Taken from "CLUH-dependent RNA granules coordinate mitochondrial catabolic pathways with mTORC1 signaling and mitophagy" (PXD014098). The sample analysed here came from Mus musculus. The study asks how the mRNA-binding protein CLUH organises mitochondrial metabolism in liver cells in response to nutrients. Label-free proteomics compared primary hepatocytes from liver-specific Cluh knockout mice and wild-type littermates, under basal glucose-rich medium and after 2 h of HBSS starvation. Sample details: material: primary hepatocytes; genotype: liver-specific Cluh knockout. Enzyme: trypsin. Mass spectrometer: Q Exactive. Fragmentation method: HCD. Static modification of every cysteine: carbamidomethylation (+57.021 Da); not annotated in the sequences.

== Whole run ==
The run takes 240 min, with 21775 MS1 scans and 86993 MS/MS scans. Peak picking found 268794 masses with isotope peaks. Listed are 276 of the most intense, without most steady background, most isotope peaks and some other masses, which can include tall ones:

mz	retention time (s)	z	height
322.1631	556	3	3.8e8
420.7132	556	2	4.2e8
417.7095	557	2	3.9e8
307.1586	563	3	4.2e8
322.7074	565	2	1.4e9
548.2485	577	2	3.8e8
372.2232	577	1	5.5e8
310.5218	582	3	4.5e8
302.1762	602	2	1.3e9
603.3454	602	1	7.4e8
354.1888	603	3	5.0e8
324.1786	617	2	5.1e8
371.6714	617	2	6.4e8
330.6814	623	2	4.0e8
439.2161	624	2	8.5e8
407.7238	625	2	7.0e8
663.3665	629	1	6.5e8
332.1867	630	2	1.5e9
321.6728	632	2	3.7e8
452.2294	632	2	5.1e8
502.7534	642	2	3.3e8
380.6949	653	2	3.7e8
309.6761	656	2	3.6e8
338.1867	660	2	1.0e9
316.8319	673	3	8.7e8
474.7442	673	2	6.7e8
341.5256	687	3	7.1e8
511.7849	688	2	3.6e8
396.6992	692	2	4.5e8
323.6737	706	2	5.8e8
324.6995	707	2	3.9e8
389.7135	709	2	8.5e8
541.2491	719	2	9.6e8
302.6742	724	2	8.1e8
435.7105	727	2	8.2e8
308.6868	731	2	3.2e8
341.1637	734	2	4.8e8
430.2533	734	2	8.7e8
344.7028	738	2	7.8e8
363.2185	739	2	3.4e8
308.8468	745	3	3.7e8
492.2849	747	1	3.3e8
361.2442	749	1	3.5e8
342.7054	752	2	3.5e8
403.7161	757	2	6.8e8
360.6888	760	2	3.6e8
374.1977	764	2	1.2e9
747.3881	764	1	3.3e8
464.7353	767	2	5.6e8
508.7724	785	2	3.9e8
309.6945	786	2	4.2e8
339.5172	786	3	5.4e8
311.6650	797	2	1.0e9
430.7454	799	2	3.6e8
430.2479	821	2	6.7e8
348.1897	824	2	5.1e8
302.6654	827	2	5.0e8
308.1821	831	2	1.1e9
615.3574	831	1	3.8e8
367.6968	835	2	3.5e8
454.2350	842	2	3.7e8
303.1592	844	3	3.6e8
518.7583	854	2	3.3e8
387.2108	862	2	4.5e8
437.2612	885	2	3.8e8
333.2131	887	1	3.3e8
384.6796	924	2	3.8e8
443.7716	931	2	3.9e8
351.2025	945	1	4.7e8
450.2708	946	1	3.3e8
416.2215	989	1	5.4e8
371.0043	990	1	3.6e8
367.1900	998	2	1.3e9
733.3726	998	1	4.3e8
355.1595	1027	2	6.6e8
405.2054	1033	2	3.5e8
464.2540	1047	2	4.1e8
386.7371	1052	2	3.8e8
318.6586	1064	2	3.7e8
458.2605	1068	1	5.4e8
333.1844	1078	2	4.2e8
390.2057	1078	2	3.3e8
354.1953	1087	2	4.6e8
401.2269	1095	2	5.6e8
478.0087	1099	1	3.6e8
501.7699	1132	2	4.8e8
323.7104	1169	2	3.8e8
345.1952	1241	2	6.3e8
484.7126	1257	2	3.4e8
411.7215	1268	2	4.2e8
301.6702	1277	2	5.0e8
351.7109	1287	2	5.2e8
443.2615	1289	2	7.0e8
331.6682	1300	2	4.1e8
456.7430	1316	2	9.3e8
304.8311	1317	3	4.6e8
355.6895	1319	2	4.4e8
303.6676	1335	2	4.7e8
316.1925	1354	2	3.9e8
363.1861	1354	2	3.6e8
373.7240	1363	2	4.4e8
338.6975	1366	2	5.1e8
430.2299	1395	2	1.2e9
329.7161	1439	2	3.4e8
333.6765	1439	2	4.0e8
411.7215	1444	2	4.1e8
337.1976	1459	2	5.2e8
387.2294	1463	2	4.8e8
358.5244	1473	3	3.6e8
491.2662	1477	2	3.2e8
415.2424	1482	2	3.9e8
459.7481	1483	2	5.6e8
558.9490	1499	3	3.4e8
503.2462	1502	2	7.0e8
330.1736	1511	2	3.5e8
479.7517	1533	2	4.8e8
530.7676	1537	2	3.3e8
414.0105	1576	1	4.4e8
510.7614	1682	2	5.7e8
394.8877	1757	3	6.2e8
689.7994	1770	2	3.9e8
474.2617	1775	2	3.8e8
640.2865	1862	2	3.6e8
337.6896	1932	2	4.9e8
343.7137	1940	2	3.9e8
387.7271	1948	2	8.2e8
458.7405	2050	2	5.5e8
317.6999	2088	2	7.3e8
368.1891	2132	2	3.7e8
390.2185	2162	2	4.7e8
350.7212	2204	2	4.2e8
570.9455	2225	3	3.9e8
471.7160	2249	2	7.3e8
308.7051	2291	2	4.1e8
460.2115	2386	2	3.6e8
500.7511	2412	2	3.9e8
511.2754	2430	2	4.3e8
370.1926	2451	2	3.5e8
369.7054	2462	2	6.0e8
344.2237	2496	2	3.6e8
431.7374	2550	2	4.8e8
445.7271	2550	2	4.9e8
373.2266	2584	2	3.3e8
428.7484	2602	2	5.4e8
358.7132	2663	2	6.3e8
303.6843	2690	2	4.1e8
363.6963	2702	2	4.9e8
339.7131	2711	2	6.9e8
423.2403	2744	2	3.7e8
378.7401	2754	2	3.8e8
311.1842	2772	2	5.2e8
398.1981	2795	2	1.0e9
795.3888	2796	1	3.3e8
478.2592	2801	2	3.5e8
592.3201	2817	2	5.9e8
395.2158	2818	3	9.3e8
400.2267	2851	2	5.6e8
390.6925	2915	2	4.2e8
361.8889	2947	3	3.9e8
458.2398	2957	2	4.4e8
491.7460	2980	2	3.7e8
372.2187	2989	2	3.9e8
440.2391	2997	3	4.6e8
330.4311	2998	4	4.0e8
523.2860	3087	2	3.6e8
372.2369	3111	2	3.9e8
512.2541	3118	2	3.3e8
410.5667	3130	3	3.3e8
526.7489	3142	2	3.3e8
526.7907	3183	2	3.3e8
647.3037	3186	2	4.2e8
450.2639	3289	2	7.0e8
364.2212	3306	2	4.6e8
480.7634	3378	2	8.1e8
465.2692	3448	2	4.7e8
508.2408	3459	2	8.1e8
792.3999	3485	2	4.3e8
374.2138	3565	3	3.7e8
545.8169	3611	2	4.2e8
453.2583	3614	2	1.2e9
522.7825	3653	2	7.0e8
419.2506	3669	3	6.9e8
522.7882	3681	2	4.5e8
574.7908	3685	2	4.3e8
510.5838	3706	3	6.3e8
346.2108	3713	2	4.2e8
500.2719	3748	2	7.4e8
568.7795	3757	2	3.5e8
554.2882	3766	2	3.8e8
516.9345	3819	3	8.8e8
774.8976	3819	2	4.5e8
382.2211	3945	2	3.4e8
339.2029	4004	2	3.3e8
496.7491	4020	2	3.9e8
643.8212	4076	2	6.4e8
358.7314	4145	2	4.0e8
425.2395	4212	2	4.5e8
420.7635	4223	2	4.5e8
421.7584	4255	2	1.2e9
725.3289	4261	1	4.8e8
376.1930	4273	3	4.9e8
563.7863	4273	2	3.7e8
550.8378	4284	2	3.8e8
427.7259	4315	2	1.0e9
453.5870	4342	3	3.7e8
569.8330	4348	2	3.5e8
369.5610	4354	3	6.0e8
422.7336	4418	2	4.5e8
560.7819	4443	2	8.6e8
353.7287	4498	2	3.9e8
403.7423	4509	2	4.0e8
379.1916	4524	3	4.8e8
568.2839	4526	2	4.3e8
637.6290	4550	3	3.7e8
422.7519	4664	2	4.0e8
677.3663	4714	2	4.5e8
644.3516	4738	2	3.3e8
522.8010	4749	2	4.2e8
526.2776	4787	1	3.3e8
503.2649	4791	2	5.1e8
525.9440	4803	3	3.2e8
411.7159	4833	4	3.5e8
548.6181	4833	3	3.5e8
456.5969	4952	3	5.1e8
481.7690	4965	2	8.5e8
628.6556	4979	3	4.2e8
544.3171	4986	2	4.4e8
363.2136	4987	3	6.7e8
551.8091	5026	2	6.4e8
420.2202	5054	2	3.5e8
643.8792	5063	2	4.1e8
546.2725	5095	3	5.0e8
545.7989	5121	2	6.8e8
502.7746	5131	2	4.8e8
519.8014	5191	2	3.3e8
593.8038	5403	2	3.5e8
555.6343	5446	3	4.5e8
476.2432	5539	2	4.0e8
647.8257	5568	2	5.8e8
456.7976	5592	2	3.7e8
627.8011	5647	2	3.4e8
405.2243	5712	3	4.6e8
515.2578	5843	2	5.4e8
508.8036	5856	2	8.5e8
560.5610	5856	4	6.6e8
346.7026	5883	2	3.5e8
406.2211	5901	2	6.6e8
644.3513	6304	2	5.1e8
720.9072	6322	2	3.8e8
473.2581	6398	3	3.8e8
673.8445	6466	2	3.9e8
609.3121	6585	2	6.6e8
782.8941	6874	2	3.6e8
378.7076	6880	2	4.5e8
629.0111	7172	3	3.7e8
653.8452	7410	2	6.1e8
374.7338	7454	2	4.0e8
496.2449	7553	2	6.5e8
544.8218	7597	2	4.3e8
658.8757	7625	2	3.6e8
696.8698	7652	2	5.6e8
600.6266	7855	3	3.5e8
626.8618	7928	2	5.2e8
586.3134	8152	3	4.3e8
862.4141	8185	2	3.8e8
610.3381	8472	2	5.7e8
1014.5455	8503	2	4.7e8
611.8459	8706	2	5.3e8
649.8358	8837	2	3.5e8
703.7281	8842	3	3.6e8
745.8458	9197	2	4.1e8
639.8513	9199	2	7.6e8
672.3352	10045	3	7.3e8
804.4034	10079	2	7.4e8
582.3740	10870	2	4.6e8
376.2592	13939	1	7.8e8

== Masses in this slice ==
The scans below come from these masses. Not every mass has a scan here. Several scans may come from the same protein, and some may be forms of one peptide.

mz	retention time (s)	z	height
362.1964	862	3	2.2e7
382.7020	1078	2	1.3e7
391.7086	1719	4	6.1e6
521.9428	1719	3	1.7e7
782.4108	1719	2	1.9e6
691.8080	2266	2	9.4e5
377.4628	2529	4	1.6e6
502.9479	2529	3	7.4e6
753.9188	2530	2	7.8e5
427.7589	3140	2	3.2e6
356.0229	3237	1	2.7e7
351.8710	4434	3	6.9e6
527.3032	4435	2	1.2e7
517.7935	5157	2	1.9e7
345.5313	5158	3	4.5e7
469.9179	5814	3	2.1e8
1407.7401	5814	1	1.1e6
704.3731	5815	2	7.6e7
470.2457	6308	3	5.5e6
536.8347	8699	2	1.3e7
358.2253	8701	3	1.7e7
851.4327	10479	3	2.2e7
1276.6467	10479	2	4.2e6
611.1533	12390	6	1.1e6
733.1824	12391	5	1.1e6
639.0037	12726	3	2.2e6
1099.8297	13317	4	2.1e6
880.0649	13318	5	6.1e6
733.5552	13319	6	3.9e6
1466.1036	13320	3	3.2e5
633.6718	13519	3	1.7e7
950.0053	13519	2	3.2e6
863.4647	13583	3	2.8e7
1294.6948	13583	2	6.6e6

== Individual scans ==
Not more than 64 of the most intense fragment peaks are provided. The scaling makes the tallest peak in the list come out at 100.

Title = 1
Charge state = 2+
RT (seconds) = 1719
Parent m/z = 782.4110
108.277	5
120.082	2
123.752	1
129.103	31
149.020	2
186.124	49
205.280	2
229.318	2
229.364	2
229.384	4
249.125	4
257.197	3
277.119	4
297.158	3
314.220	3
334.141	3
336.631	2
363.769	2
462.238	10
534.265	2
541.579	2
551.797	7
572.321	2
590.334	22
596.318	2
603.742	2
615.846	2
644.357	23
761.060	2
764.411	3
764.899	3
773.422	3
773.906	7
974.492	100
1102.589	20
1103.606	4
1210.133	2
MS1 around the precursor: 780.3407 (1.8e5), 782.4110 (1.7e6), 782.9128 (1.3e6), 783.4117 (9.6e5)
Likeliest peptide: FEGKKPETLGSNTR [90%]
Fragment assignments: 120.082 -> imm(F), 186.124 -> GK internal, 249.125 -> a2, 257.197 -> KK internal, 277.119 -> b2, 314.220 -> GKK internal, 334.141 -> b3, 462.238 -> b4, 534.265 -> y5, 551.797 -> y10^2+, 572.321 -> b5-H2O, 590.334 -> b5, 615.846 -> y11^2+, 644.357 -> y12^2+, 773.906 -> precursor-NH3^2+, 974.492 -> y9, 1102.589 -> y10

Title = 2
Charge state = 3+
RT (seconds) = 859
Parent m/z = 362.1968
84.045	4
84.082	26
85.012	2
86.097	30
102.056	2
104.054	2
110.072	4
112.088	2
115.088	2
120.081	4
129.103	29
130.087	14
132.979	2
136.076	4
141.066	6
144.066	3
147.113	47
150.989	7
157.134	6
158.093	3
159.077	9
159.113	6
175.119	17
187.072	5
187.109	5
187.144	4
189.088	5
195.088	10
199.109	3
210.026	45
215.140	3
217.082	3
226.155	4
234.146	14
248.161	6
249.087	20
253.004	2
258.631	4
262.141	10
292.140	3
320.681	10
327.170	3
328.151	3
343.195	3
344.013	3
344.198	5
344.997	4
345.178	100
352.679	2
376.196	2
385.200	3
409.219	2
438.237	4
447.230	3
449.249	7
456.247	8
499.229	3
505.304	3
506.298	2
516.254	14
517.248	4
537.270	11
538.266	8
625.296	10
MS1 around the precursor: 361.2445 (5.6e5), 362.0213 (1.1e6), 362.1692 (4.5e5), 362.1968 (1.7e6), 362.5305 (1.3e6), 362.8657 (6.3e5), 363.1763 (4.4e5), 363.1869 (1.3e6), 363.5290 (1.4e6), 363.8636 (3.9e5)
Likeliest peptide: KPETLGS(-h2o)NTR [20%]; or KPETLGSNT(-h2o)R [20%]
Fragment assignments for the first candidate: 84.045 -> imm(E-H2O), 84.082 -> imm(K-NH3), 86.097 -> imm(L/I), 102.056 -> imm(E), 112.088 -> imm(R-NH3), 158.093 -> y1-NH3, 175.119 -> y1, 226.155 -> b2, 258.631 -> y5^2+, 438.237 -> b4-H2O, 456.247 -> b4, 499.229 -> y5-NH3, 516.254 -> y5

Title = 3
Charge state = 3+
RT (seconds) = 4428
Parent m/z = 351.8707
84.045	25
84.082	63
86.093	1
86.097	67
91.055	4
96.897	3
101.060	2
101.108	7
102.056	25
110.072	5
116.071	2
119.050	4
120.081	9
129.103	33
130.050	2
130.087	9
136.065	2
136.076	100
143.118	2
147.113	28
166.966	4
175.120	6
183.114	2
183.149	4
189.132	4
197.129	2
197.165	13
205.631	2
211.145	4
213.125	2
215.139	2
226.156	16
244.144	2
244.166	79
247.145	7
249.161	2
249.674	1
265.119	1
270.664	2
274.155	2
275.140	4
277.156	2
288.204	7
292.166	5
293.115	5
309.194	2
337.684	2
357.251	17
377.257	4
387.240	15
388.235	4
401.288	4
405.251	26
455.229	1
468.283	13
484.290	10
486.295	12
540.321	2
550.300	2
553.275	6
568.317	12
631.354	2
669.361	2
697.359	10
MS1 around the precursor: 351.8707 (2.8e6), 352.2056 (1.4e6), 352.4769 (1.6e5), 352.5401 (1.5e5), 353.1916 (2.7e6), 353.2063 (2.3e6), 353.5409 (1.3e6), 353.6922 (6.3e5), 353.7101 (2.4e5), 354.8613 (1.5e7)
Likeliest peptide: KYIYELPK [99%]
Fragment assignments: 84.045 -> imm(E-H2O), 84.082 -> imm(K-NH3), 86.097 -> imm(L/I), 101.108 -> a1, 102.056 -> imm(E), 129.103 -> y1-H2O, 130.087 -> y1-NH3, 136.076 -> imm(Y), 147.113 -> y1, 183.149 -> LP-CO internal, 211.145 -> LP internal, 226.156 -> y2-H2O, 244.166 -> y2, 249.161 -> YI-CO internal, 265.119 -> YE-CO internal, 274.155 -> b2-H2O, 275.140 -> b2-NH3, 277.156 -> YI internal, 292.166 -> b2, 293.115 -> YE internal, 357.251 -> y3, 377.257 -> a3, 387.240 -> b3-H2O, 405.251 -> b3, 468.283 -> y4-H2O, 486.295 -> y4, 540.321 -> a4, 550.300 -> b4-H2O, 568.317 -> b4, 669.361 -> a5, 697.359 -> b5

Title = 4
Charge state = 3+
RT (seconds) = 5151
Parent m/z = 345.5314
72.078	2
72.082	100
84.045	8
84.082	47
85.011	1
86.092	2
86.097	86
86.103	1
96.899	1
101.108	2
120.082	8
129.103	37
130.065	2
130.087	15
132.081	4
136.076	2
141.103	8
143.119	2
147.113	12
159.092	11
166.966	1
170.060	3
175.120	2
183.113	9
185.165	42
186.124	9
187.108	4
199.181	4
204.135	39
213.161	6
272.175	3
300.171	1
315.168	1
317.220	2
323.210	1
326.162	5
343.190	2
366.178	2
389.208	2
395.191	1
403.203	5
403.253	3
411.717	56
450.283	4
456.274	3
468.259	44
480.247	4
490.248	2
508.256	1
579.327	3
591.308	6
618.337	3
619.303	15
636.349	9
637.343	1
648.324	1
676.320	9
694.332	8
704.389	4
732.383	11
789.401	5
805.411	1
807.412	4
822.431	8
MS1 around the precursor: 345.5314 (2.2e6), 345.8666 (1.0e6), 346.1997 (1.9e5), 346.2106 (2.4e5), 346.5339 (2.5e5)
Likeliest peptide: VLWRFEGK [99%]
Fragment assignments: 72.082 -> imm(V), 84.045 -> imm(E-H2O), 84.082 -> imm(K-NH3), 86.097 -> imm(L/I), 101.108 -> imm(K), 120.082 -> imm(F), 129.103 -> y1-H2O, 130.087 -> y1-NH3, 147.113 -> y1, 159.092 -> imm(W), 185.165 -> a2, 186.124 -> y2-H2O, 187.108 -> y2-NH3, 204.135 -> y2, 213.161 -> b2, 272.175 -> LW-CO internal, 300.171 -> LW internal, 315.168 -> y3-H2O, 343.190 -> WR internal, 403.203 -> y6-NH3^2+, 411.717 -> y6^2+, 456.274 -> LWR internal, 468.259 -> y7^2+, 480.247 -> y4, 618.337 -> y5-H2O, 619.303 -> WRFE internal, 636.349 -> y5, 822.431 -> y6

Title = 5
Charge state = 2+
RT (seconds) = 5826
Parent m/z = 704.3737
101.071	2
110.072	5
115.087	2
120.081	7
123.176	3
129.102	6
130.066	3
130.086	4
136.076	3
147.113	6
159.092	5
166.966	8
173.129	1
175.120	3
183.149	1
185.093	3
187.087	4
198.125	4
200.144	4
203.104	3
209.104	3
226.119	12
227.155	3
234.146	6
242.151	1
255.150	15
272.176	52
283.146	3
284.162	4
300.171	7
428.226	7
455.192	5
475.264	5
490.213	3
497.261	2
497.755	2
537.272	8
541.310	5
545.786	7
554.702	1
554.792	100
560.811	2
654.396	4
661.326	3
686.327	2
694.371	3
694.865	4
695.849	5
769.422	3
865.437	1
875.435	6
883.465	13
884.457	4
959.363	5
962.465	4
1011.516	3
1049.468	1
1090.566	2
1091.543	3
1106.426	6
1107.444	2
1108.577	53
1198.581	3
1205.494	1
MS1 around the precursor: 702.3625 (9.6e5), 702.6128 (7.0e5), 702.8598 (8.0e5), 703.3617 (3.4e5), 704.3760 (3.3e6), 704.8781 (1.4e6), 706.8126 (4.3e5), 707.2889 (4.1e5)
Likeliest peptide: WIPQNDLLGHSK [99%]
Fragment assignments: 101.071 -> imm(Q), 110.072 -> imm(H), 129.102 -> y1-H2O, 130.086 -> y1-NH3, 147.113 -> y1, 159.092 -> imm(W), 198.125 -> PQ-CO internal, 226.119 -> PQ internal, 234.146 -> y2, 272.176 -> a2, 300.171 -> b2, 428.226 -> y4, 455.192 -> PQND internal, 497.261 -> y9-H2O^2+, 497.755 -> y9-NH3^2+, 541.310 -> y5, 545.786 -> y10-H2O^2+, 554.792 -> y10^2+, 654.396 -> y6, 769.422 -> y7, 883.465 -> y8, 1011.516 -> y9, 1090.566 -> y10-H2O, 1091.543 -> y10-NH3, 1108.577 -> y10

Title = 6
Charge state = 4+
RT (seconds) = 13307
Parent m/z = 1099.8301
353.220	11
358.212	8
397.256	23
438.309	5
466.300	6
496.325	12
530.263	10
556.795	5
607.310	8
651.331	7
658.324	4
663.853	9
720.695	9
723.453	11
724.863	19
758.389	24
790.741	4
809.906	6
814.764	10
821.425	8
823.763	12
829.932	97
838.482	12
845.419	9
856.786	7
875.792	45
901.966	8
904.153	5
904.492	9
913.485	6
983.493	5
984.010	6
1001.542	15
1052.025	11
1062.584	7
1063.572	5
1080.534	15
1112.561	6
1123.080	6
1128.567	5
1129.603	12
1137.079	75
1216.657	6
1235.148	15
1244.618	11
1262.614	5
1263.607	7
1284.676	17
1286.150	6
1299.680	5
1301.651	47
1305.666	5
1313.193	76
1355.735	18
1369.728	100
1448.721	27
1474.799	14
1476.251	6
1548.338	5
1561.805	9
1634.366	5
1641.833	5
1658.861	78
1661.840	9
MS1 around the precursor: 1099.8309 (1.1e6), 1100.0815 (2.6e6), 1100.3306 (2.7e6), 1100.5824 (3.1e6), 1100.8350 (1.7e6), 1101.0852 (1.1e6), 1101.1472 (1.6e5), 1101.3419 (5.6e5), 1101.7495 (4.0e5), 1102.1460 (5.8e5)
Likeliest peptide: TRAFITHGGTNGIYEAIYHGIPVVGIPLFGDQYDNIVHLK [99%]
Fragment assignments: 353.220 -> PVVG internal, 358.212 -> PLF internal, 397.256 -> y3, 496.325 -> y4, 530.263 -> PLFGD internal, 556.795 -> y9-NH3^2+, 607.310 -> b12^2+, 651.331 -> y11^2+, 658.324 -> PLFGDQ internal, 663.853 -> b13^2+, 720.695 -> b20^3+, 723.453 -> y6, 724.863 -> y12^2+, 758.389 -> b21^3+, 790.741 -> b22^3+, 809.906 -> b15^2+, 821.425 -> y14-NH3^2+, 823.763 -> b23^3+, 829.932 -> y14^2+, 838.482 -> y7, 845.419 -> b16^2+, 856.786 -> b24^3+, 875.792 -> b25^3+, 901.966 -> b17^2+, 913.485 -> b26^3+, 983.493 -> b18^2+, 1001.542 -> y8, 1052.025 -> b19^2+, 1062.584 -> y19^2+, 1080.534 -> b20^2+, 1128.567 -> b21-NH3^2+, 1129.603 -> y9, 1137.079 -> b21^2+, 1235.148 -> b23^2+, 1244.618 -> y10, 1284.676 -> b24^2+, 1301.651 -> y11, 1313.193 -> b25^2+, 1369.728 -> b26^2+, 1448.721 -> y12, 1474.799 -> b28^2+, 1548.338 -> b29^2+, 1561.805 -> y13, 1634.366 -> b31^2+, 1641.833 -> y14-NH3, 1658.861 -> y14

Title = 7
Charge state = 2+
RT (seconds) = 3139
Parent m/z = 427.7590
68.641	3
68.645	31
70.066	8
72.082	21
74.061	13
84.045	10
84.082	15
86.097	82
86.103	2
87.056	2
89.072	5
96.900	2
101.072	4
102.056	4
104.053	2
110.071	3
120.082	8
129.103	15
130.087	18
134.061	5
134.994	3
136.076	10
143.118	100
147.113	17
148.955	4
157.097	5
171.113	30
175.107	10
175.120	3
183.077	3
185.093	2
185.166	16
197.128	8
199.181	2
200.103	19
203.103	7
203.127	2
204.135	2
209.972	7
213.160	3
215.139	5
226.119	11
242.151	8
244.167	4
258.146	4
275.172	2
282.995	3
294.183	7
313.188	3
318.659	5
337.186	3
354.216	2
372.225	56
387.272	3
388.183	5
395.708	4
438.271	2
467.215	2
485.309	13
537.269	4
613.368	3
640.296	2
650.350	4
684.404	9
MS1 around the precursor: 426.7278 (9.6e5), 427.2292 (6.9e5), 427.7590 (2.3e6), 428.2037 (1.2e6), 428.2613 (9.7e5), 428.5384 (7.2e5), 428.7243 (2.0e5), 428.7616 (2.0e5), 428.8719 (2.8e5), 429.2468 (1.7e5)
Likeliest peptide: GLAQIPQK [99%]
Fragment assignments: 70.066 -> imm(P), 84.045 -> imm(Q-NH3), 84.082 -> imm(K-NH3), 86.097 -> imm(L/I), 101.072 -> imm(Q), 129.103 -> y1-H2O, 130.087 -> y1-NH3, 143.118 -> a2, 147.113 -> y1, 171.113 -> b2, 200.103 -> AQ internal, 226.119 -> PQ internal, 242.151 -> b3, 258.146 -> y2-NH3, 275.172 -> y2, 313.188 -> LAQ internal, 354.216 -> y3-H2O, 372.225 -> y3, 485.309 -> y4, 613.368 -> y5, 684.404 -> y6

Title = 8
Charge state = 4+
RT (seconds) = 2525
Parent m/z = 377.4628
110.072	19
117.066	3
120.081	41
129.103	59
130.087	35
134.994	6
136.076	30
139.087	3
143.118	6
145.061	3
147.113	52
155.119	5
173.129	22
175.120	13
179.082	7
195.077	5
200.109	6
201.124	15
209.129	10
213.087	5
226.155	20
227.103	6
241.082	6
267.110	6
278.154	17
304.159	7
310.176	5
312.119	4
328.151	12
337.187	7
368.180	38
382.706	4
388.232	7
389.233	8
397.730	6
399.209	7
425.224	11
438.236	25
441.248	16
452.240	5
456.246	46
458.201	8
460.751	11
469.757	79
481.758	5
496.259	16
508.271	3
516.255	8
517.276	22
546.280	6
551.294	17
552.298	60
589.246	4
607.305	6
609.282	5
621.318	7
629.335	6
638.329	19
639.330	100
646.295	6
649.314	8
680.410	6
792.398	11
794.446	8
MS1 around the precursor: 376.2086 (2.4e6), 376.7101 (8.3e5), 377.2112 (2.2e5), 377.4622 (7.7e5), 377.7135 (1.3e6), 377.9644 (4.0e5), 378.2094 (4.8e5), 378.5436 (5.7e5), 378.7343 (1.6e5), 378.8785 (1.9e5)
Likeliest peptide: KPETLGSNTRLYK [99%]
Fragment assignments: 117.066 -> GS-CO internal, 129.103 -> y1-H2O, 130.087 -> y1-NH3, 136.076 -> imm(Y), 145.061 -> GS internal, 147.113 -> y1, 209.129 -> b2-NH3, 226.155 -> b2, 227.103 -> PE internal, 310.176 -> y2, 328.151 -> PET internal, 337.187 -> b3-H2O, 397.730 -> y6^2+, 438.236 -> b4-H2O, 441.248 -> y7^2+, 456.246 -> b4, 460.751 -> y8-H2O^2+, 469.757 -> y8^2+, 552.298 -> b5-NH3, 680.410 -> y5, 794.446 -> y6

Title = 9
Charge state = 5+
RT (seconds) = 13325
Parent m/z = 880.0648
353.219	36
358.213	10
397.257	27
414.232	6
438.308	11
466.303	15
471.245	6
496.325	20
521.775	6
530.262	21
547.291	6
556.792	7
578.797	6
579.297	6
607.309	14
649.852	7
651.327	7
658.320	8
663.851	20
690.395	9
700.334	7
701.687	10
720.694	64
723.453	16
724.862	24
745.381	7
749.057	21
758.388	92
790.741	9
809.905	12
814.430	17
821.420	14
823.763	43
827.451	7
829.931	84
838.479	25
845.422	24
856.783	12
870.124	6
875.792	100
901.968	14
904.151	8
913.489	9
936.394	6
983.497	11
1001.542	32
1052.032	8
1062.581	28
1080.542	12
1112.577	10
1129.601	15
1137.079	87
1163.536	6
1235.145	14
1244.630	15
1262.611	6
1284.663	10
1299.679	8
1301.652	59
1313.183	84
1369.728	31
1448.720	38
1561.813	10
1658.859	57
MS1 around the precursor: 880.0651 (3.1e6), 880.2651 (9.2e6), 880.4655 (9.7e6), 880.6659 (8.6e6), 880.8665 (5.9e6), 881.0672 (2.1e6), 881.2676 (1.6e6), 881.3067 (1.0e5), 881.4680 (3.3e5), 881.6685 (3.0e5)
Same neutral mass as scan 6, in a different charge state and at about the same time. The peaks in common include scan 6's y11, y11^2+, y12, y12^2+, y13, y14, y14^2+ and y19^2+.
Likeliest peptide: TRAFITHGGTNGIYEAIYHGIPVVGIPLFGDQYDNIVHLK [99%]
Fragment assignments: 353.219 -> PVVG internal, 358.213 -> PLF internal, 397.257 -> y3, 414.232 -> b7^2+, 466.303 -> PVVGI internal, 496.325 -> y4, 521.775 -> b10^2+, 530.262 -> PLFGD internal, 556.792 -> y9-NH3^2+, 578.797 -> b11^2+, 579.297 -> b11^2+ isotope, 607.309 -> b12^2+, 651.327 -> y11^2+, 658.320 -> PLFGDQ internal, 663.851 -> b13^2+, 690.395 -> b6, 701.687 -> b19^3+, 720.694 -> b20^3+, 723.453 -> y6, 724.862 -> y12^2+, 745.381 -> b14^2+, 758.388 -> b21^3+, 790.741 -> b22^3+, 809.905 -> b15^2+, 814.430 -> y37^5+, 821.420 -> y14-NH3^2+, 823.763 -> b23^3+, 827.451 -> b7, 829.931 -> y14^2+, 838.479 -> y7, 845.422 -> b16^2+, 856.783 -> b24^3+, 875.792 -> b25^3+, 901.968 -> b17^2+, 913.489 -> b26^3+, 983.497 -> b18^2+, 1001.542 -> y8, 1052.032 -> b19^2+, 1062.581 -> y19^2+, 1080.542 -> b20^2+, 1112.577 -> y9-NH3, 1129.601 -> y9, 1137.079 -> b21^2+, 1235.145 -> b23^2+, 1244.630 -> y10, 1284.663 -> b24^2+, 1301.652 -> y11, 1313.183 -> b25^2+, 1369.728 -> b26^2+, 1448.720 -> y12, 1561.813 -> y13, 1658.859 -> y14

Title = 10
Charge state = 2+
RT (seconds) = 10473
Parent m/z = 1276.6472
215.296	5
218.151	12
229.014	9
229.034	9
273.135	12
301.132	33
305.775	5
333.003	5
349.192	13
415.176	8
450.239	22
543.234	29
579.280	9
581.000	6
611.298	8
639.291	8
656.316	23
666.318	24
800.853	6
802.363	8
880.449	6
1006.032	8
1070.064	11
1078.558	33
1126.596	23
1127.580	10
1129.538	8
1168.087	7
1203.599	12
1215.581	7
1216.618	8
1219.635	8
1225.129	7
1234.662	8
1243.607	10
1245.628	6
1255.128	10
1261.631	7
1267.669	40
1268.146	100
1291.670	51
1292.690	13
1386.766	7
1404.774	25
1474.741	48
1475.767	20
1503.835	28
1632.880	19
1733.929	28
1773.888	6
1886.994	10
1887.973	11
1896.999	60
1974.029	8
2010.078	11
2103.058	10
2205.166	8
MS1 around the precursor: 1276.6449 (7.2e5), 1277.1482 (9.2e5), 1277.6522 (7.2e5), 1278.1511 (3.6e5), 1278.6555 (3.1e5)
Likeliest peptide: NWNQLYTEVLGRPTTLSETMAK [99%]
Fragment assignments: 218.151 -> y2, 273.135 -> a2, 301.132 -> b2, 349.192 -> y3, 415.176 -> b3, 450.239 -> y4, 543.234 -> b4, 579.280 -> y5, 639.291 -> b5-NH3, 656.316 -> b5, 666.318 -> y6, 802.363 -> b6-NH3, 880.449 -> y8, 1078.558 -> y10, 1126.596 -> y20^2+, 1168.087 -> b20^2+, 1203.599 -> b21^2+, 1219.635 -> y21^2+, 1234.662 -> y11, 1243.607 -> b10-H2O, 1261.631 -> b10, 1267.669 -> precursor-H2O^2+, 1268.146 -> precursor-NH3^2+, 1291.670 -> y12, 1386.766 -> y13-H2O, 1404.774 -> y13, 1474.741 -> b12, 1503.835 -> y14, 1632.880 -> y15, 1733.929 -> y16, 1773.888 -> b15, 1886.994 -> b16, 1896.999 -> y17, 1974.029 -> b17, 2010.078 -> y18, 2103.058 -> b18

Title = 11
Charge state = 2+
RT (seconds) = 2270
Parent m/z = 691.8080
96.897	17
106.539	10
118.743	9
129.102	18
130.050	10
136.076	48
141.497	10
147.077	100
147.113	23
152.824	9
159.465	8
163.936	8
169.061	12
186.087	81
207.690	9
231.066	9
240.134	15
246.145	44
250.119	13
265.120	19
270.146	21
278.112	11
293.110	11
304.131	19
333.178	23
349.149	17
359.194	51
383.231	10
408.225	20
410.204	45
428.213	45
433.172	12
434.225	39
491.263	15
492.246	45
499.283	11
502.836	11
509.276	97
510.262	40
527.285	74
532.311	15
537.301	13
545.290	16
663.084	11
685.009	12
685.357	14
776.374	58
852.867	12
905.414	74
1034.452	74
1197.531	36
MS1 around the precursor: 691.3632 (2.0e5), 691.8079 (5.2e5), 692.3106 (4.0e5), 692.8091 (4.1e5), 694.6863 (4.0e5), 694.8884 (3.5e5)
Likeliest peptide: ANYEEDENGTIK [99%]
Fragment assignments: 129.102 -> y1-H2O, 136.076 -> imm(Y), 147.113 -> y1, 169.061 -> b2-NH3, 186.087 -> b2, 349.149 -> b3, 532.311 -> y5, 776.374 -> y7, 905.414 -> y8, 1034.452 -> y9, 1197.531 -> y10

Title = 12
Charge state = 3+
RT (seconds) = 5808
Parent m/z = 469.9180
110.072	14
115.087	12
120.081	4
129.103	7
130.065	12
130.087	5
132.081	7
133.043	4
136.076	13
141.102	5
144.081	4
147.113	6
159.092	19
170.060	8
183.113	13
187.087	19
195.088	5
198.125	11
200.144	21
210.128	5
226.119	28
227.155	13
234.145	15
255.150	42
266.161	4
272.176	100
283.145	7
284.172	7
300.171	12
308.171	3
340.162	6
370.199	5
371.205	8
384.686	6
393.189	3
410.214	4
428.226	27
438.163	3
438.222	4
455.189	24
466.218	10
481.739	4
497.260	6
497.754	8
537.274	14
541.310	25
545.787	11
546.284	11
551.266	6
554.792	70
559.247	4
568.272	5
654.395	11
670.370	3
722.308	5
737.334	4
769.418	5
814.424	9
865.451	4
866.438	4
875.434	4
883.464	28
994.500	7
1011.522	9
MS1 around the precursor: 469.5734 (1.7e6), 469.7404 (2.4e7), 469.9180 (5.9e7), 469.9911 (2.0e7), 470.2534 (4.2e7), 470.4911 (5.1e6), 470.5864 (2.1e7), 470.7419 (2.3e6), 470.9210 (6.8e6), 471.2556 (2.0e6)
Same neutral mass as scan 5, at another charge and at about the same time. The peaks in common include scan 5's y2, y4, y5, y6, y7, y8, y9 and y10^2+.
Likeliest peptide: WIPQNDLLGHSK [99%]
Fragment assignments: 110.072 -> imm(H), 129.103 -> y1-H2O, 130.087 -> y1-NH3, 147.113 -> y1, 159.092 -> imm(W), 195.088 -> GH internal, 198.125 -> PQ-CO internal, 226.119 -> PQ internal, 234.145 -> y2, 272.176 -> a2, 300.171 -> b2, 308.171 -> LGH internal, 340.162 -> PQN internal, 370.199 -> y10^3+, 371.205 -> y3, 410.214 -> y4-H2O, 428.226 -> y4, 455.189 -> PQND internal, 497.260 -> y9-H2O^2+, 497.754 -> y9-NH3^2+, 541.310 -> y5, 545.787 -> y10-H2O^2+, 546.284 -> y10-NH3^2+, 554.792 -> y10^2+, 568.272 -> PQNDL internal, 654.395 -> y6, 769.418 -> y7, 865.451 -> y8-H2O, 866.438 -> y8-NH3, 883.464 -> y8, 994.500 -> y9-NH3, 1011.522 -> y9

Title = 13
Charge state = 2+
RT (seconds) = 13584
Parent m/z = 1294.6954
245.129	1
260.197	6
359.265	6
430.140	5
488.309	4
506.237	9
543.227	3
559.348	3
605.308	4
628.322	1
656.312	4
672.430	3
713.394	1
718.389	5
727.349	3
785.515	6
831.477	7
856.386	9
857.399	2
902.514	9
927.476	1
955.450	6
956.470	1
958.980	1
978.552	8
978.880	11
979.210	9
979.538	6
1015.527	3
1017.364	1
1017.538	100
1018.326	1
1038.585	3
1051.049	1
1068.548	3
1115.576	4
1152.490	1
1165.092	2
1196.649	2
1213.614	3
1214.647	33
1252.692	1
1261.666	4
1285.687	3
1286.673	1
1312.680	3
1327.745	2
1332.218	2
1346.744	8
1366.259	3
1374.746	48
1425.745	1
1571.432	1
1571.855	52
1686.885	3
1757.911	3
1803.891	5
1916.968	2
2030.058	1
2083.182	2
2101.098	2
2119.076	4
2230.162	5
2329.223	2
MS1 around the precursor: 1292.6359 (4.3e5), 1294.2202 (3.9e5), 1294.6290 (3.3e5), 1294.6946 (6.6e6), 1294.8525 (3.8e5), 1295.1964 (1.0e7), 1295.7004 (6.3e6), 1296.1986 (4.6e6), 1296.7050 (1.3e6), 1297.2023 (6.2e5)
Likeliest peptide: SRFDVILADPFIPCGDLLAEVLK [99%]
Fragment assignments: 245.129 -> PF internal, 260.197 -> y2, 359.265 -> y3, 430.140 -> PCGD internal, 488.309 -> y4, 506.237 -> b4, 543.227 -> PCGDL internal, 559.348 -> y5, 605.308 -> b5, 656.312 -> PCGDLL internal, 672.430 -> y6, 718.389 -> b6, 785.515 -> y7, 831.477 -> b7, 902.514 -> b8, 958.980 -> b17^2+, 1015.527 -> b18^2+, 1017.538 -> b9, 1051.049 -> b19^2+, 1115.576 -> b20^2+, 1165.092 -> b21^2+, 1196.649 -> y11-H2O, 1214.647 -> y11, 1261.666 -> b11, 1285.687 -> precursor-H2O^2+, 1327.745 -> y12, 1346.744 -> a12, 1374.746 -> b12, 1571.855 -> y14, 1686.885 -> y15, 1757.911 -> y16, 1803.891 -> b16, 1916.968 -> b17, 2030.058 -> b18, 2083.182 -> y19, 2101.098 -> b19, 2230.162 -> b20, 2329.223 -> b21

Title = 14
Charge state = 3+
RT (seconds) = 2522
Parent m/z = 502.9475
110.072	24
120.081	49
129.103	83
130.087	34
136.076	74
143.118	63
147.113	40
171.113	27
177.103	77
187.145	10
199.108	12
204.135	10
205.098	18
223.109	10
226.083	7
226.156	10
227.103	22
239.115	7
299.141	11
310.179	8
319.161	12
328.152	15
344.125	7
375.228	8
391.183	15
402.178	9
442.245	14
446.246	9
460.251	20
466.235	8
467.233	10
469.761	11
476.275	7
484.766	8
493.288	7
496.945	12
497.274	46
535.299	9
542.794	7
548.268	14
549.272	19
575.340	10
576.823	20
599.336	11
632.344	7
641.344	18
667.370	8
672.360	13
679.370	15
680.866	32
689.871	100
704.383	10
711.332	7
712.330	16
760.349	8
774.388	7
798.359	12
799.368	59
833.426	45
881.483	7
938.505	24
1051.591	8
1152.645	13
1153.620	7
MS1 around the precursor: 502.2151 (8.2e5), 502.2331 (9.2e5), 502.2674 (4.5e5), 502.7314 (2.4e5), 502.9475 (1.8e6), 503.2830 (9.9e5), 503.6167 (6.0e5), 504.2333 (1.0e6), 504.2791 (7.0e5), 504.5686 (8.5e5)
Same neutral mass as scan 8, in a different charge state and at about the same time. Shared peaks include that scan's b2, y1, y2 and y8^2+.
Likeliest peptide: KPETLGSNTRLYK [99%]
Fragment assignments: 129.103 -> y1-H2O, 130.087 -> y1-NH3, 136.076 -> imm(Y), 147.113 -> y1, 226.156 -> b2, 310.179 -> y2, 328.152 -> PET internal, 460.251 -> y12^3+, 469.761 -> y8^2+, 496.945 -> precursor-H2O^3+, 497.274 -> precursor-NH3^3+, 542.794 -> b10^2+, 576.823 -> y10^2+, 599.336 -> b11^2+, 632.344 -> y11-H2O^2+, 641.344 -> y11^2+, 672.360 -> b12-NH3^2+, 680.866 -> b12^2+, 689.871 -> y12^2+, 881.483 -> y7, 938.505 -> y8, 1051.591 -> y9, 1152.645 -> y10

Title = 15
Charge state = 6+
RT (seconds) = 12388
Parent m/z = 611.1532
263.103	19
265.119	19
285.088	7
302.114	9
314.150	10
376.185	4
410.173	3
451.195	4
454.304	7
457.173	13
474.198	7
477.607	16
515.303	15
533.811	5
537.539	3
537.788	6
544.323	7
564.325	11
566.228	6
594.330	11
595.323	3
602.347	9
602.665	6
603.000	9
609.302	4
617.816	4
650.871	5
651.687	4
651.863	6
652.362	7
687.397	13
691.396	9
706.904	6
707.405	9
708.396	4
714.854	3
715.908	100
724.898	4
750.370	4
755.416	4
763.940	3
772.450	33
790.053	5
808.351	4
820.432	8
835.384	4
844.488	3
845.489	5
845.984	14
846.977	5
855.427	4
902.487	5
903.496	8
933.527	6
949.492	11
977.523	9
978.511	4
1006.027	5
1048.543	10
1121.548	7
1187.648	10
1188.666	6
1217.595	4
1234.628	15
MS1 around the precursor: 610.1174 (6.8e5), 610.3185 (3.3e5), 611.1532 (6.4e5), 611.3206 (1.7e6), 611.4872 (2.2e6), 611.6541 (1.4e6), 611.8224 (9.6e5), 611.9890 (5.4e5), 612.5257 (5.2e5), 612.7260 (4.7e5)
Likeliest peptide: TYWDLEFPHPVLPNFDFIGGLHCRPAKPLPK [90%]
Fragment assignments: 263.103 -> FD internal, 265.119 -> b2, 302.114 -> WD internal, 376.185 -> DFI internal, 410.173 -> FDF internal, 451.195 -> b3, 454.304 -> y4, 474.198 -> PNFD internal, 477.607 -> y13^3+, 515.303 -> y14^3+, 533.811 -> y9^2+, 544.323 -> PHPVL internal, 564.325 -> y15^3+, 566.228 -> b4, 602.347 -> y10^2+, 602.665 -> y16^3+, 603.000 -> y16^3+ isotope, 651.687 -> y17^3+, 687.397 -> y12^2+, 715.908 -> y13^2+, 763.940 -> y14-NH3^2+, 772.450 -> y14^2+, 808.351 -> b6, 845.984 -> y15^2+, 855.427 -> b14^2+, 903.496 -> y16^2+, 1188.666 -> y21^2+

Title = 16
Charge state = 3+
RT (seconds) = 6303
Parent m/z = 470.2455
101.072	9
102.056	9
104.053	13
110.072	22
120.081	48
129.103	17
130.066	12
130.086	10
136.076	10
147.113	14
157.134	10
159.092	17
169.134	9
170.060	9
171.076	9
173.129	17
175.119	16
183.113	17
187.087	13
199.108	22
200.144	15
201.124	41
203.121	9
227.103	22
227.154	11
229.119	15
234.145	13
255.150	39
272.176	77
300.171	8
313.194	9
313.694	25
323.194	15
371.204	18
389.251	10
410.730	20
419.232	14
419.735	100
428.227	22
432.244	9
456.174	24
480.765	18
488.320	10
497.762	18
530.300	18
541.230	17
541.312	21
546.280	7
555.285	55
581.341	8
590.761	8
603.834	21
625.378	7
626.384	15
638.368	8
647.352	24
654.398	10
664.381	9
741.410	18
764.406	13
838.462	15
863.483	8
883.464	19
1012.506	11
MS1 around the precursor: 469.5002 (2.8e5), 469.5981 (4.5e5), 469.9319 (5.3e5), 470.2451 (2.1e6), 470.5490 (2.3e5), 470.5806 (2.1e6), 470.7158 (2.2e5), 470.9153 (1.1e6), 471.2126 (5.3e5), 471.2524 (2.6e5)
Against scan 5, this peptide measures about 0.98 Da heavier. Recurring here: that scan's b2, y1, y2, y4, y5, y6 and y8. Moved by the same mass, divided by the ion's charge: scan 5's y9 to 1012.506, y10^2+ to 555.285.
Likeliest peptide: WIPQ(deam)NDLLGHSK [95%]
Fragment assignments: 110.072 -> imm(H), 129.103 -> y1-H2O, 130.086 -> y1-NH3, 147.113 -> y1, 159.092 -> imm(W), 234.145 -> y2, 272.176 -> a2, 300.171 -> b2, 371.204 -> y3, 428.227 -> y4, 456.174 -> PQ(deam)ND internal, 541.312 -> y5, 546.280 -> y10-H2O^2+, 555.285 -> y10^2+, 654.398 -> y6, 883.464 -> y8, 1012.506 -> y9

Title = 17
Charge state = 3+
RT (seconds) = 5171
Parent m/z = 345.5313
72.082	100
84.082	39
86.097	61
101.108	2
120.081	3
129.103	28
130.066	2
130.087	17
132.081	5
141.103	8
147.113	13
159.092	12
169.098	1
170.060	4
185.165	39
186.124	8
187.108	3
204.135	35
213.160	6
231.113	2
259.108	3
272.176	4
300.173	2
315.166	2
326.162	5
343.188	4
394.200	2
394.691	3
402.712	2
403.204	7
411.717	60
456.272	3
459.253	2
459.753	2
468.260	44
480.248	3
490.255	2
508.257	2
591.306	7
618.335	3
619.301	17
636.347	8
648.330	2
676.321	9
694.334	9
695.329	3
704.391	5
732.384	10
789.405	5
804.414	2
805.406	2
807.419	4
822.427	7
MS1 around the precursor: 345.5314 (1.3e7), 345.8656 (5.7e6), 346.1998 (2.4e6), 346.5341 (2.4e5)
Same precursor as scan 4 and at about the same time. The peaks in common include that scan's b2, y1, y2, y4, y5, y6, y6^2+ and y7^2+.
Likeliest peptide: VLWRFEGK [99%]
Fragment assignments: 72.082 -> imm(V), 84.082 -> imm(K-NH3), 86.097 -> imm(L/I), 101.108 -> imm(K), 120.081 -> imm(F), 129.103 -> y1-H2O, 130.087 -> y1-NH3, 147.113 -> y1, 159.092 -> imm(W), 185.165 -> a2, 186.124 -> y2-H2O, 187.108 -> y2-NH3, 204.135 -> y2, 213.160 -> b2, 272.176 -> LW-CO internal, 300.173 -> LW internal, 315.166 -> y3-H2O, 343.188 -> WR internal, 402.712 -> y6-H2O^2+, 403.204 -> y6-NH3^2+, 411.717 -> y6^2+, 456.272 -> LWR internal, 459.253 -> y7-H2O^2+, 459.753 -> y7-H2O^2+ isotope, 468.260 -> y7^2+, 480.248 -> y4, 490.255 -> WRF internal, 618.335 -> y5-H2O, 619.301 -> WRFE internal, 636.347 -> y5, 804.414 -> y6-H2O, 805.406 -> y6-NH3, 822.427 -> y6

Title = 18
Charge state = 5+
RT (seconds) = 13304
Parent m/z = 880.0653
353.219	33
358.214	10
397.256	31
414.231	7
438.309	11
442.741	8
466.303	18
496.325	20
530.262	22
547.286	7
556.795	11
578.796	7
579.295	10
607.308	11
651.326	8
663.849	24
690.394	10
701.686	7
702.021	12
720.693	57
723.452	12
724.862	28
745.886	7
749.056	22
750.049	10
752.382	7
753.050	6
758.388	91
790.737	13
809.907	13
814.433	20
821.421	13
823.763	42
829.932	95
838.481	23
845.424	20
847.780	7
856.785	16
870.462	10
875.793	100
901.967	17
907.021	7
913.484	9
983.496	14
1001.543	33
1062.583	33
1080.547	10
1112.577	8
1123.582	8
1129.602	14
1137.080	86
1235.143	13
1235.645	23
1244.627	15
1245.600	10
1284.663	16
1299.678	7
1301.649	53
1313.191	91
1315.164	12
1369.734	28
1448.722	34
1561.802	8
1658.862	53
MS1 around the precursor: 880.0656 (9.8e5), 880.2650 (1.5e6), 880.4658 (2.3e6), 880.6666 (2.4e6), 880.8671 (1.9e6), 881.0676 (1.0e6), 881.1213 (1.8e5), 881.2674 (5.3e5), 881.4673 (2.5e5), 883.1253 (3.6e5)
Same neutral mass as scan 6, at another charge and at about the same time. Shared peaks include that scan's y11, y11^2+, y12, y12^2+, y13, y14, y14^2+ and y19^2+.
Likeliest peptide: TRAFITHGGTNGIYEAIYHGIPVVGIPLFGDQYDNIVHLK [99%]
Fragment assignments: 353.219 -> PVVG internal, 358.214 -> PLF internal, 397.256 -> y3, 414.231 -> b7^2+, 442.741 -> b8^2+, 466.303 -> PVVGI internal, 496.325 -> y4, 530.262 -> PLFGD internal, 556.795 -> y9-NH3^2+, 578.796 -> b11^2+, 579.295 -> b11^2+ isotope, 607.308 -> b12^2+, 651.326 -> y11^2+, 663.849 -> b13^2+, 690.394 -> b6, 701.686 -> b19^3+, 702.021 -> b19^3+ isotope, 720.693 -> b20^3+, 723.452 -> y6, 724.862 -> y12^2+, 758.388 -> b21^3+, 790.737 -> b22^3+, 809.907 -> b15^2+, 814.433 -> y37^5+, 821.421 -> y14-NH3^2+, 823.763 -> b23^3+, 829.932 -> y14^2+, 838.481 -> y7, 845.424 -> b16^2+, 856.785 -> b24^3+, 875.793 -> b25^3+, 901.967 -> b17^2+, 913.484 -> b26^3+, 983.496 -> b18^2+, 1001.543 -> y8, 1062.583 -> y19^2+, 1112.577 -> y9-NH3, 1129.602 -> y9, 1137.080 -> b21^2+, 1235.143 -> b23^2+, 1235.645 -> b23^2+ isotope, 1244.627 -> y10, 1284.663 -> b24^2+, 1301.649 -> y11, 1313.191 -> b25^2+, 1369.734 -> b26^2+, 1448.722 -> y12, 1561.802 -> y13, 1658.862 -> y14

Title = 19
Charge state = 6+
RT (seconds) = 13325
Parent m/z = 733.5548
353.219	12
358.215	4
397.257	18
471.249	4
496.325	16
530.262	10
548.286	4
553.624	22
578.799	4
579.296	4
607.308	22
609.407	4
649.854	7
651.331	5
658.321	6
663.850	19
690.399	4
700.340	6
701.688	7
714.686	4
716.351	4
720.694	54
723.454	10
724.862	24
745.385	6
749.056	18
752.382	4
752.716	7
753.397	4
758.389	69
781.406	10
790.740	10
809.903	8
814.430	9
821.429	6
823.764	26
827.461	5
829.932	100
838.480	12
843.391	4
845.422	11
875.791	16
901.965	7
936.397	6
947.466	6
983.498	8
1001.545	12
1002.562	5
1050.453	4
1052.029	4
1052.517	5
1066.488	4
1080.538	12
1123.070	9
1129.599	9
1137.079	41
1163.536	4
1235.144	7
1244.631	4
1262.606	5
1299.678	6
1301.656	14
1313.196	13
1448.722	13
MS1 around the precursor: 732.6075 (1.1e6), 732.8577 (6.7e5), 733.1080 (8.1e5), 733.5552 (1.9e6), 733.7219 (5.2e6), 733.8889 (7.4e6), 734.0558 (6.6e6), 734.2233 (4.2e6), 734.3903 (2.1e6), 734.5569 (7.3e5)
Same neutral mass as scan 9, in a different charge state and at about the same time. The peaks in common include scan 9's y8, y9, y10, y11, y11^2+, y12, y12^2+ and y14^2+.
Likeliest peptide: TRAFITHGGTNGIYEAIYHGIPVVGIPLFGDQYDNIVHLK [99%]
Fragment assignments: 353.219 -> PVVG internal, 358.215 -> PLF internal, 397.257 -> y3, 471.249 -> b9^2+, 496.325 -> y4, 530.262 -> PLFGD internal, 553.624 -> y14^3+, 578.799 -> b11^2+, 579.296 -> b11^2+ isotope, 607.308 -> b12^2+, 609.407 -> y5, 651.331 -> y11^2+, 658.321 -> PLFGDQ internal, 663.850 -> b13^2+, 690.399 -> b6, 701.688 -> b19^3+, 716.351 -> y12-NH3^2+, 720.694 -> b20^3+, 723.454 -> y6, 724.862 -> y12^2+, 745.385 -> b14^2+, 758.389 -> b21^3+, 781.406 -> y13^2+, 790.740 -> b22^3+, 809.903 -> b15^2+, 823.764 -> b23^3+, 827.461 -> b7, 829.932 -> y14^2+, 838.480 -> y7, 845.422 -> b16^2+, 875.791 -> b25^3+, 901.965 -> b17^2+, 983.498 -> b18^2+, 1001.545 -> y8, 1052.029 -> b19^2+, 1080.538 -> b20^2+, 1129.599 -> y9, 1137.079 -> b21^2+, 1235.144 -> b23^2+, 1244.631 -> y10, 1301.656 -> y11, 1313.196 -> b25^2+, 1448.722 -> y12

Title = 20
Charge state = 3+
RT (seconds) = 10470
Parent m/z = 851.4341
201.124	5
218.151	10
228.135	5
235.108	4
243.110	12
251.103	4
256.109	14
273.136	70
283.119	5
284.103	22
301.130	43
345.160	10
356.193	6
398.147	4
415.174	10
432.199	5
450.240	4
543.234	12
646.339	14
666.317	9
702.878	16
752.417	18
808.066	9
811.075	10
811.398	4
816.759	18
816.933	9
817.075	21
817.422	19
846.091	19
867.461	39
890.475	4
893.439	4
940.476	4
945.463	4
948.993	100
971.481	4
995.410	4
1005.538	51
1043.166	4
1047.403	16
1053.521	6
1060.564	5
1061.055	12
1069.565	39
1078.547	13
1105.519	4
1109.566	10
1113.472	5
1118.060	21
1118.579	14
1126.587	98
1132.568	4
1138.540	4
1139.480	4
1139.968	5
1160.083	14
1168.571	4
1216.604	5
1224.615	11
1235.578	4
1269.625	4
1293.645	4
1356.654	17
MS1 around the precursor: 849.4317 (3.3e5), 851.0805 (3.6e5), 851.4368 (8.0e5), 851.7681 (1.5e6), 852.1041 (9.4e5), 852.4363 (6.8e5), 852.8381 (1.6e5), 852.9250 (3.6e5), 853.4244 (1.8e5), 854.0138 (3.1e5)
Same neutral mass as scan 10, in a different charge state and at about the same time. Recurring here: that scan's b2, b3, b4, y2, y4, y6, y10 and y20^2+.
Likeliest peptide: NWNQLYTEVLGRPTTLSETMAK [99%]
Fragment assignments: 201.124 -> y2-NH3, 218.151 -> y2, 243.110 -> NQ internal, 273.136 -> a2, 283.119 -> b2-H2O, 284.103 -> b2-NH3, 301.130 -> b2, 356.193 -> NQL internal, 398.147 -> b3-NH3, 415.174 -> b3, 450.240 -> y4, 543.234 -> b4, 646.339 -> y12^2+, 666.317 -> y6, 702.878 -> y13^2+, 752.417 -> y14^2+, 816.933 -> y15^2+, 867.461 -> y16^2+, 940.476 -> y17-NH3^2+, 948.993 -> y17^2+, 1005.538 -> y18^2+, 1060.564 -> y19-H2O^2+, 1061.055 -> y19-NH3^2+, 1069.565 -> y19^2+, 1078.547 -> y10, 1126.587 -> y20^2+

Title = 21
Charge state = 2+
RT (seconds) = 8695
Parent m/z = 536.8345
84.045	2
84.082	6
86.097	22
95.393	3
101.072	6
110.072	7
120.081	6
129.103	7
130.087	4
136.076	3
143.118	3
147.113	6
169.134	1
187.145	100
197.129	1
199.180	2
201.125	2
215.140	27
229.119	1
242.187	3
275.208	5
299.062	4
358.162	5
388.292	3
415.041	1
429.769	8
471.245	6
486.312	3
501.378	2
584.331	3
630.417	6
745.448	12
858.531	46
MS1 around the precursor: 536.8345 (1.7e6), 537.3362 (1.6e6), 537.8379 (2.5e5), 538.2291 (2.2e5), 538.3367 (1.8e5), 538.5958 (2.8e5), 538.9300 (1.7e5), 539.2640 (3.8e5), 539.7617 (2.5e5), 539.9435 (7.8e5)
Likeliest peptide: TILDELLKK [99%]
Fragment assignments: 84.045 -> imm(E-H2O), 84.082 -> imm(K-NH3), 86.097 -> imm(L/I), 129.103 -> y1-H2O, 130.087 -> y1-NH3, 147.113 -> y1, 187.145 -> a2, 197.129 -> b2-H2O, 201.125 -> LD-CO internal, 215.140 -> b2, 229.119 -> LD internal, 242.187 -> LK internal, 275.208 -> y2, 358.162 -> LDE internal, 388.292 -> y3, 429.769 -> y7^2+, 471.245 -> ILDE internal, 486.312 -> y8^2+, 501.378 -> y4, 630.417 -> y5, 745.448 -> y6, 858.531 -> y7

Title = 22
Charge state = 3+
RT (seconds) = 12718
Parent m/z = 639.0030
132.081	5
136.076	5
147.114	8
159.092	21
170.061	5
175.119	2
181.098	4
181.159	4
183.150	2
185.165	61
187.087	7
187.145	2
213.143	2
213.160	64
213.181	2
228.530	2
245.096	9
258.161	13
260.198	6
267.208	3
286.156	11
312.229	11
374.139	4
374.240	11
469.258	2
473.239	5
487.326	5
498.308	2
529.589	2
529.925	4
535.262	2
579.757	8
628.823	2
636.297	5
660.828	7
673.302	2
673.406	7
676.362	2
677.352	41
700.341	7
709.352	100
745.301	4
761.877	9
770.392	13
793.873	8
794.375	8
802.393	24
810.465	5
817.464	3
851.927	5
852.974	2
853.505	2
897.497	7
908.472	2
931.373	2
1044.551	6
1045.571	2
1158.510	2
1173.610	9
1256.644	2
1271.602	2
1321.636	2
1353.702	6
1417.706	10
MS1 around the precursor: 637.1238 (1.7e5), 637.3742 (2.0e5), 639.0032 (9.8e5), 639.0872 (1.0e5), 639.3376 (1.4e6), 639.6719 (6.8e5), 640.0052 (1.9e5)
Likeliest peptide: VLVWPM(ox)EFSHWLNLK [99%]
Fragment assignments: 147.114 -> y1, 159.092 -> imm(W), 185.165 -> a2, 213.160 -> b2, 245.096 -> PM(ox) internal, 258.161 -> VW-CO internal, 260.198 -> y2, 286.156 -> VW internal, 312.229 -> b3, 374.139 -> PM(ox)E internal, 374.240 -> y3, 487.326 -> y4, 498.308 -> b4, 535.262 -> y12^3+, 628.823 -> y10-CH4SO^2+, 660.828 -> y10^2+, 673.406 -> y5, 677.352 -> y11-CH4SO^2+, 700.341 -> y11-H2O^2+, 709.352 -> y11^2+, 745.301 -> PM(ox)EFSH internal, 770.392 -> y12-CH4SO^2+, 793.873 -> y12-NH3^2+, 794.375 -> y12-NH3^2+ isotope, 802.393 -> y12^2+, 810.465 -> y6, 851.927 -> y13^2+, 897.497 -> y7, 908.472 -> y14^2+, 1173.610 -> y9, 1256.644 -> y10-CH4SO, 1353.702 -> y11-CH4SO, 1417.706 -> y11

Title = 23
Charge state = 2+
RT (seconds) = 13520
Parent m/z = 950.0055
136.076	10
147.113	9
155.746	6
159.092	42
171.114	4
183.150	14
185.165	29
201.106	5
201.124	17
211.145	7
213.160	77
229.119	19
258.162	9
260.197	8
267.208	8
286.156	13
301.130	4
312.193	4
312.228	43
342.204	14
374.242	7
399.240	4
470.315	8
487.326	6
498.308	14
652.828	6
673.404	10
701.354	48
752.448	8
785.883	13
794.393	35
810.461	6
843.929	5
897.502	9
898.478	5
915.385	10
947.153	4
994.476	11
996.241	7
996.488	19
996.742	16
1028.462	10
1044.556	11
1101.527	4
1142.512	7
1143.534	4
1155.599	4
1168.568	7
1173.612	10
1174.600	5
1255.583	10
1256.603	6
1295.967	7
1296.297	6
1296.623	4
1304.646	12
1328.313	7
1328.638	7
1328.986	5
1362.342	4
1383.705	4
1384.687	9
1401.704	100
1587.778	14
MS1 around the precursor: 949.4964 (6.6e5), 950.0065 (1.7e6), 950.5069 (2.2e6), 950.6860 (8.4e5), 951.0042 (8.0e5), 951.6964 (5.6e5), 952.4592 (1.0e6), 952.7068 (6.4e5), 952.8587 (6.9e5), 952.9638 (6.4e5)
Relative to scan 22, the neutral mass is about 15.99 Da lighter. The peaks in common include that scan's y1, y2, y3, y4, y5, y6, y7 and y9. Shifted by that mass, divided by the ion's charge: that scan's y10^2+ to 652.828, y11 to 1401.704, y11^2+ to 701.354, y12^2+ to 794.393, y13^2+ to 843.929.
Likeliest peptide: VLVWPMEFSHWLNLK [99%]
Fragment assignments: 147.113 -> y1, 159.092 -> imm(W), 185.165 -> a2, 213.160 -> b2, 258.162 -> VW-CO internal, 260.197 -> y2, 286.156 -> VW internal, 312.228 -> b3, 374.242 -> y3, 399.240 -> LVW internal, 470.315 -> a4, 487.326 -> y4, 498.308 -> b4, 652.828 -> y10^2+, 673.404 -> y5, 701.354 -> y11^2+, 785.883 -> y12-NH3^2+, 794.393 -> y12^2+, 810.461 -> y6, 843.929 -> y13^2+, 897.502 -> y7, 1044.556 -> y8, 1155.599 -> y9-H2O, 1173.612 -> y9, 1304.646 -> y10, 1384.687 -> y11-NH3, 1401.704 -> y11, 1587.778 -> y12

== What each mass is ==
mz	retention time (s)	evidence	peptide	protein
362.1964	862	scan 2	KPETLGS(-h2o)NTR (only a guess)	Ugt2b34, if the peptide is right
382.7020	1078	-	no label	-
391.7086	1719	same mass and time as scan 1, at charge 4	FEGKKPETLGSNTR	Ugt2b34
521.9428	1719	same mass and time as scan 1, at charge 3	FEGKKPETLGSNTR	Ugt2b34
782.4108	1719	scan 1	FEGKKPETLGSNTR	Ugt2b34
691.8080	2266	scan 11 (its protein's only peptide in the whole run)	ANYEEDENGTIK	Mphosph6 (rests on one peptide)
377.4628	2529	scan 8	KPETLGSNTRLYK	Ugt2b34
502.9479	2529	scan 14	KPETLGSNTRLYK	Ugt2b34
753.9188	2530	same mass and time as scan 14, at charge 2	KPETLGSNTRLYK	Ugt2b34
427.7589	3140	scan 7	GLAQIPQK	Ugt2b34
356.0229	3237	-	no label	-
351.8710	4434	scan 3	KYIYELPK	Ugt2b34
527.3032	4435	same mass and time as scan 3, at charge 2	KYIYELPK	Ugt2b34
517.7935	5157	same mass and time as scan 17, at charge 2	VLWRFEGK	Ugt2b34
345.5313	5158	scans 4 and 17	VLWRFEGK	Ugt2b34
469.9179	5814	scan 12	WIPQNDLLGHSK	Ugt2b34
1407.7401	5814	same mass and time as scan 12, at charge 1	WIPQNDLLGHSK	Ugt2b34
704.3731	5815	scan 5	WIPQNDLLGHSK	Ugt2b34
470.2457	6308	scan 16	WIPQ(deam)NDLLGHSK	Ugt2b34
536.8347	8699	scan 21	TILDELLKK	Ugt2b34
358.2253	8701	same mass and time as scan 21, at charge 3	TILDELLKK	Ugt2b34
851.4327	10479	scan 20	NWNQLYTEVLGRPTTLSETMAK	Ugt2b34
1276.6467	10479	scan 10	NWNQLYTEVLGRPTTLSETMAK	Ugt2b34
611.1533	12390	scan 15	TYWDLEFPHPVLPNFDFIGGLHCRPAKPLPK	Ugt2b34
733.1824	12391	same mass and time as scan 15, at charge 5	TYWDLEFPHPVLPNFDFIGGLHCRPAKPLPK	Ugt2b34
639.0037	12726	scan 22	VLVWPM(ox)EFSHWLNLK	Ugt2b34
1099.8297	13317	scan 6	TRAFITHGGTNGIYEAIYHGIPVVGIPLFGDQYDNIVHLK	Ugt2b34
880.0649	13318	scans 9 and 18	TRAFITHGGTNGIYEAIYHGIPVVGIPLFGDQYDNIVHLK	Ugt2b34
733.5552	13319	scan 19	TRAFITHGGTNGIYEAIYHGIPVVGIPLFGDQYDNIVHLK	Ugt2b34
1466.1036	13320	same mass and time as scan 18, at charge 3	TRAFITHGGTNGIYEAIYHGIPVVGIPLFGDQYDNIVHLK	Ugt2b34
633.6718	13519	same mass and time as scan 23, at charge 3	VLVWPMEFSHWLNLK	Ugt2b34
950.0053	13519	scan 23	VLVWPMEFSHWLNLK	Ugt2b34
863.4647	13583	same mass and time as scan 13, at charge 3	SRFDVILADPFIPCGDLLAEVLK	Ugt2b34
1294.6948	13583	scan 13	SRFDVILADPFIPCGDLLAEVLK	Ugt2b34

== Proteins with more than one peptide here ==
- Scans 1, 3, 4, 5, 6, 7, 8, 9, 10, 12, 13, 14, 15, 16, 17, 18, 19, 20, 21, 22 and 23: 12 peptides of UDP-glucuronosyltransferase (Ugt2b34, Q8K154). These scans cover residues 28-51, 98-105, 146-168, 234-255, 263-293 and 330-410 of its 532 residues. Scan 2 may belong here too.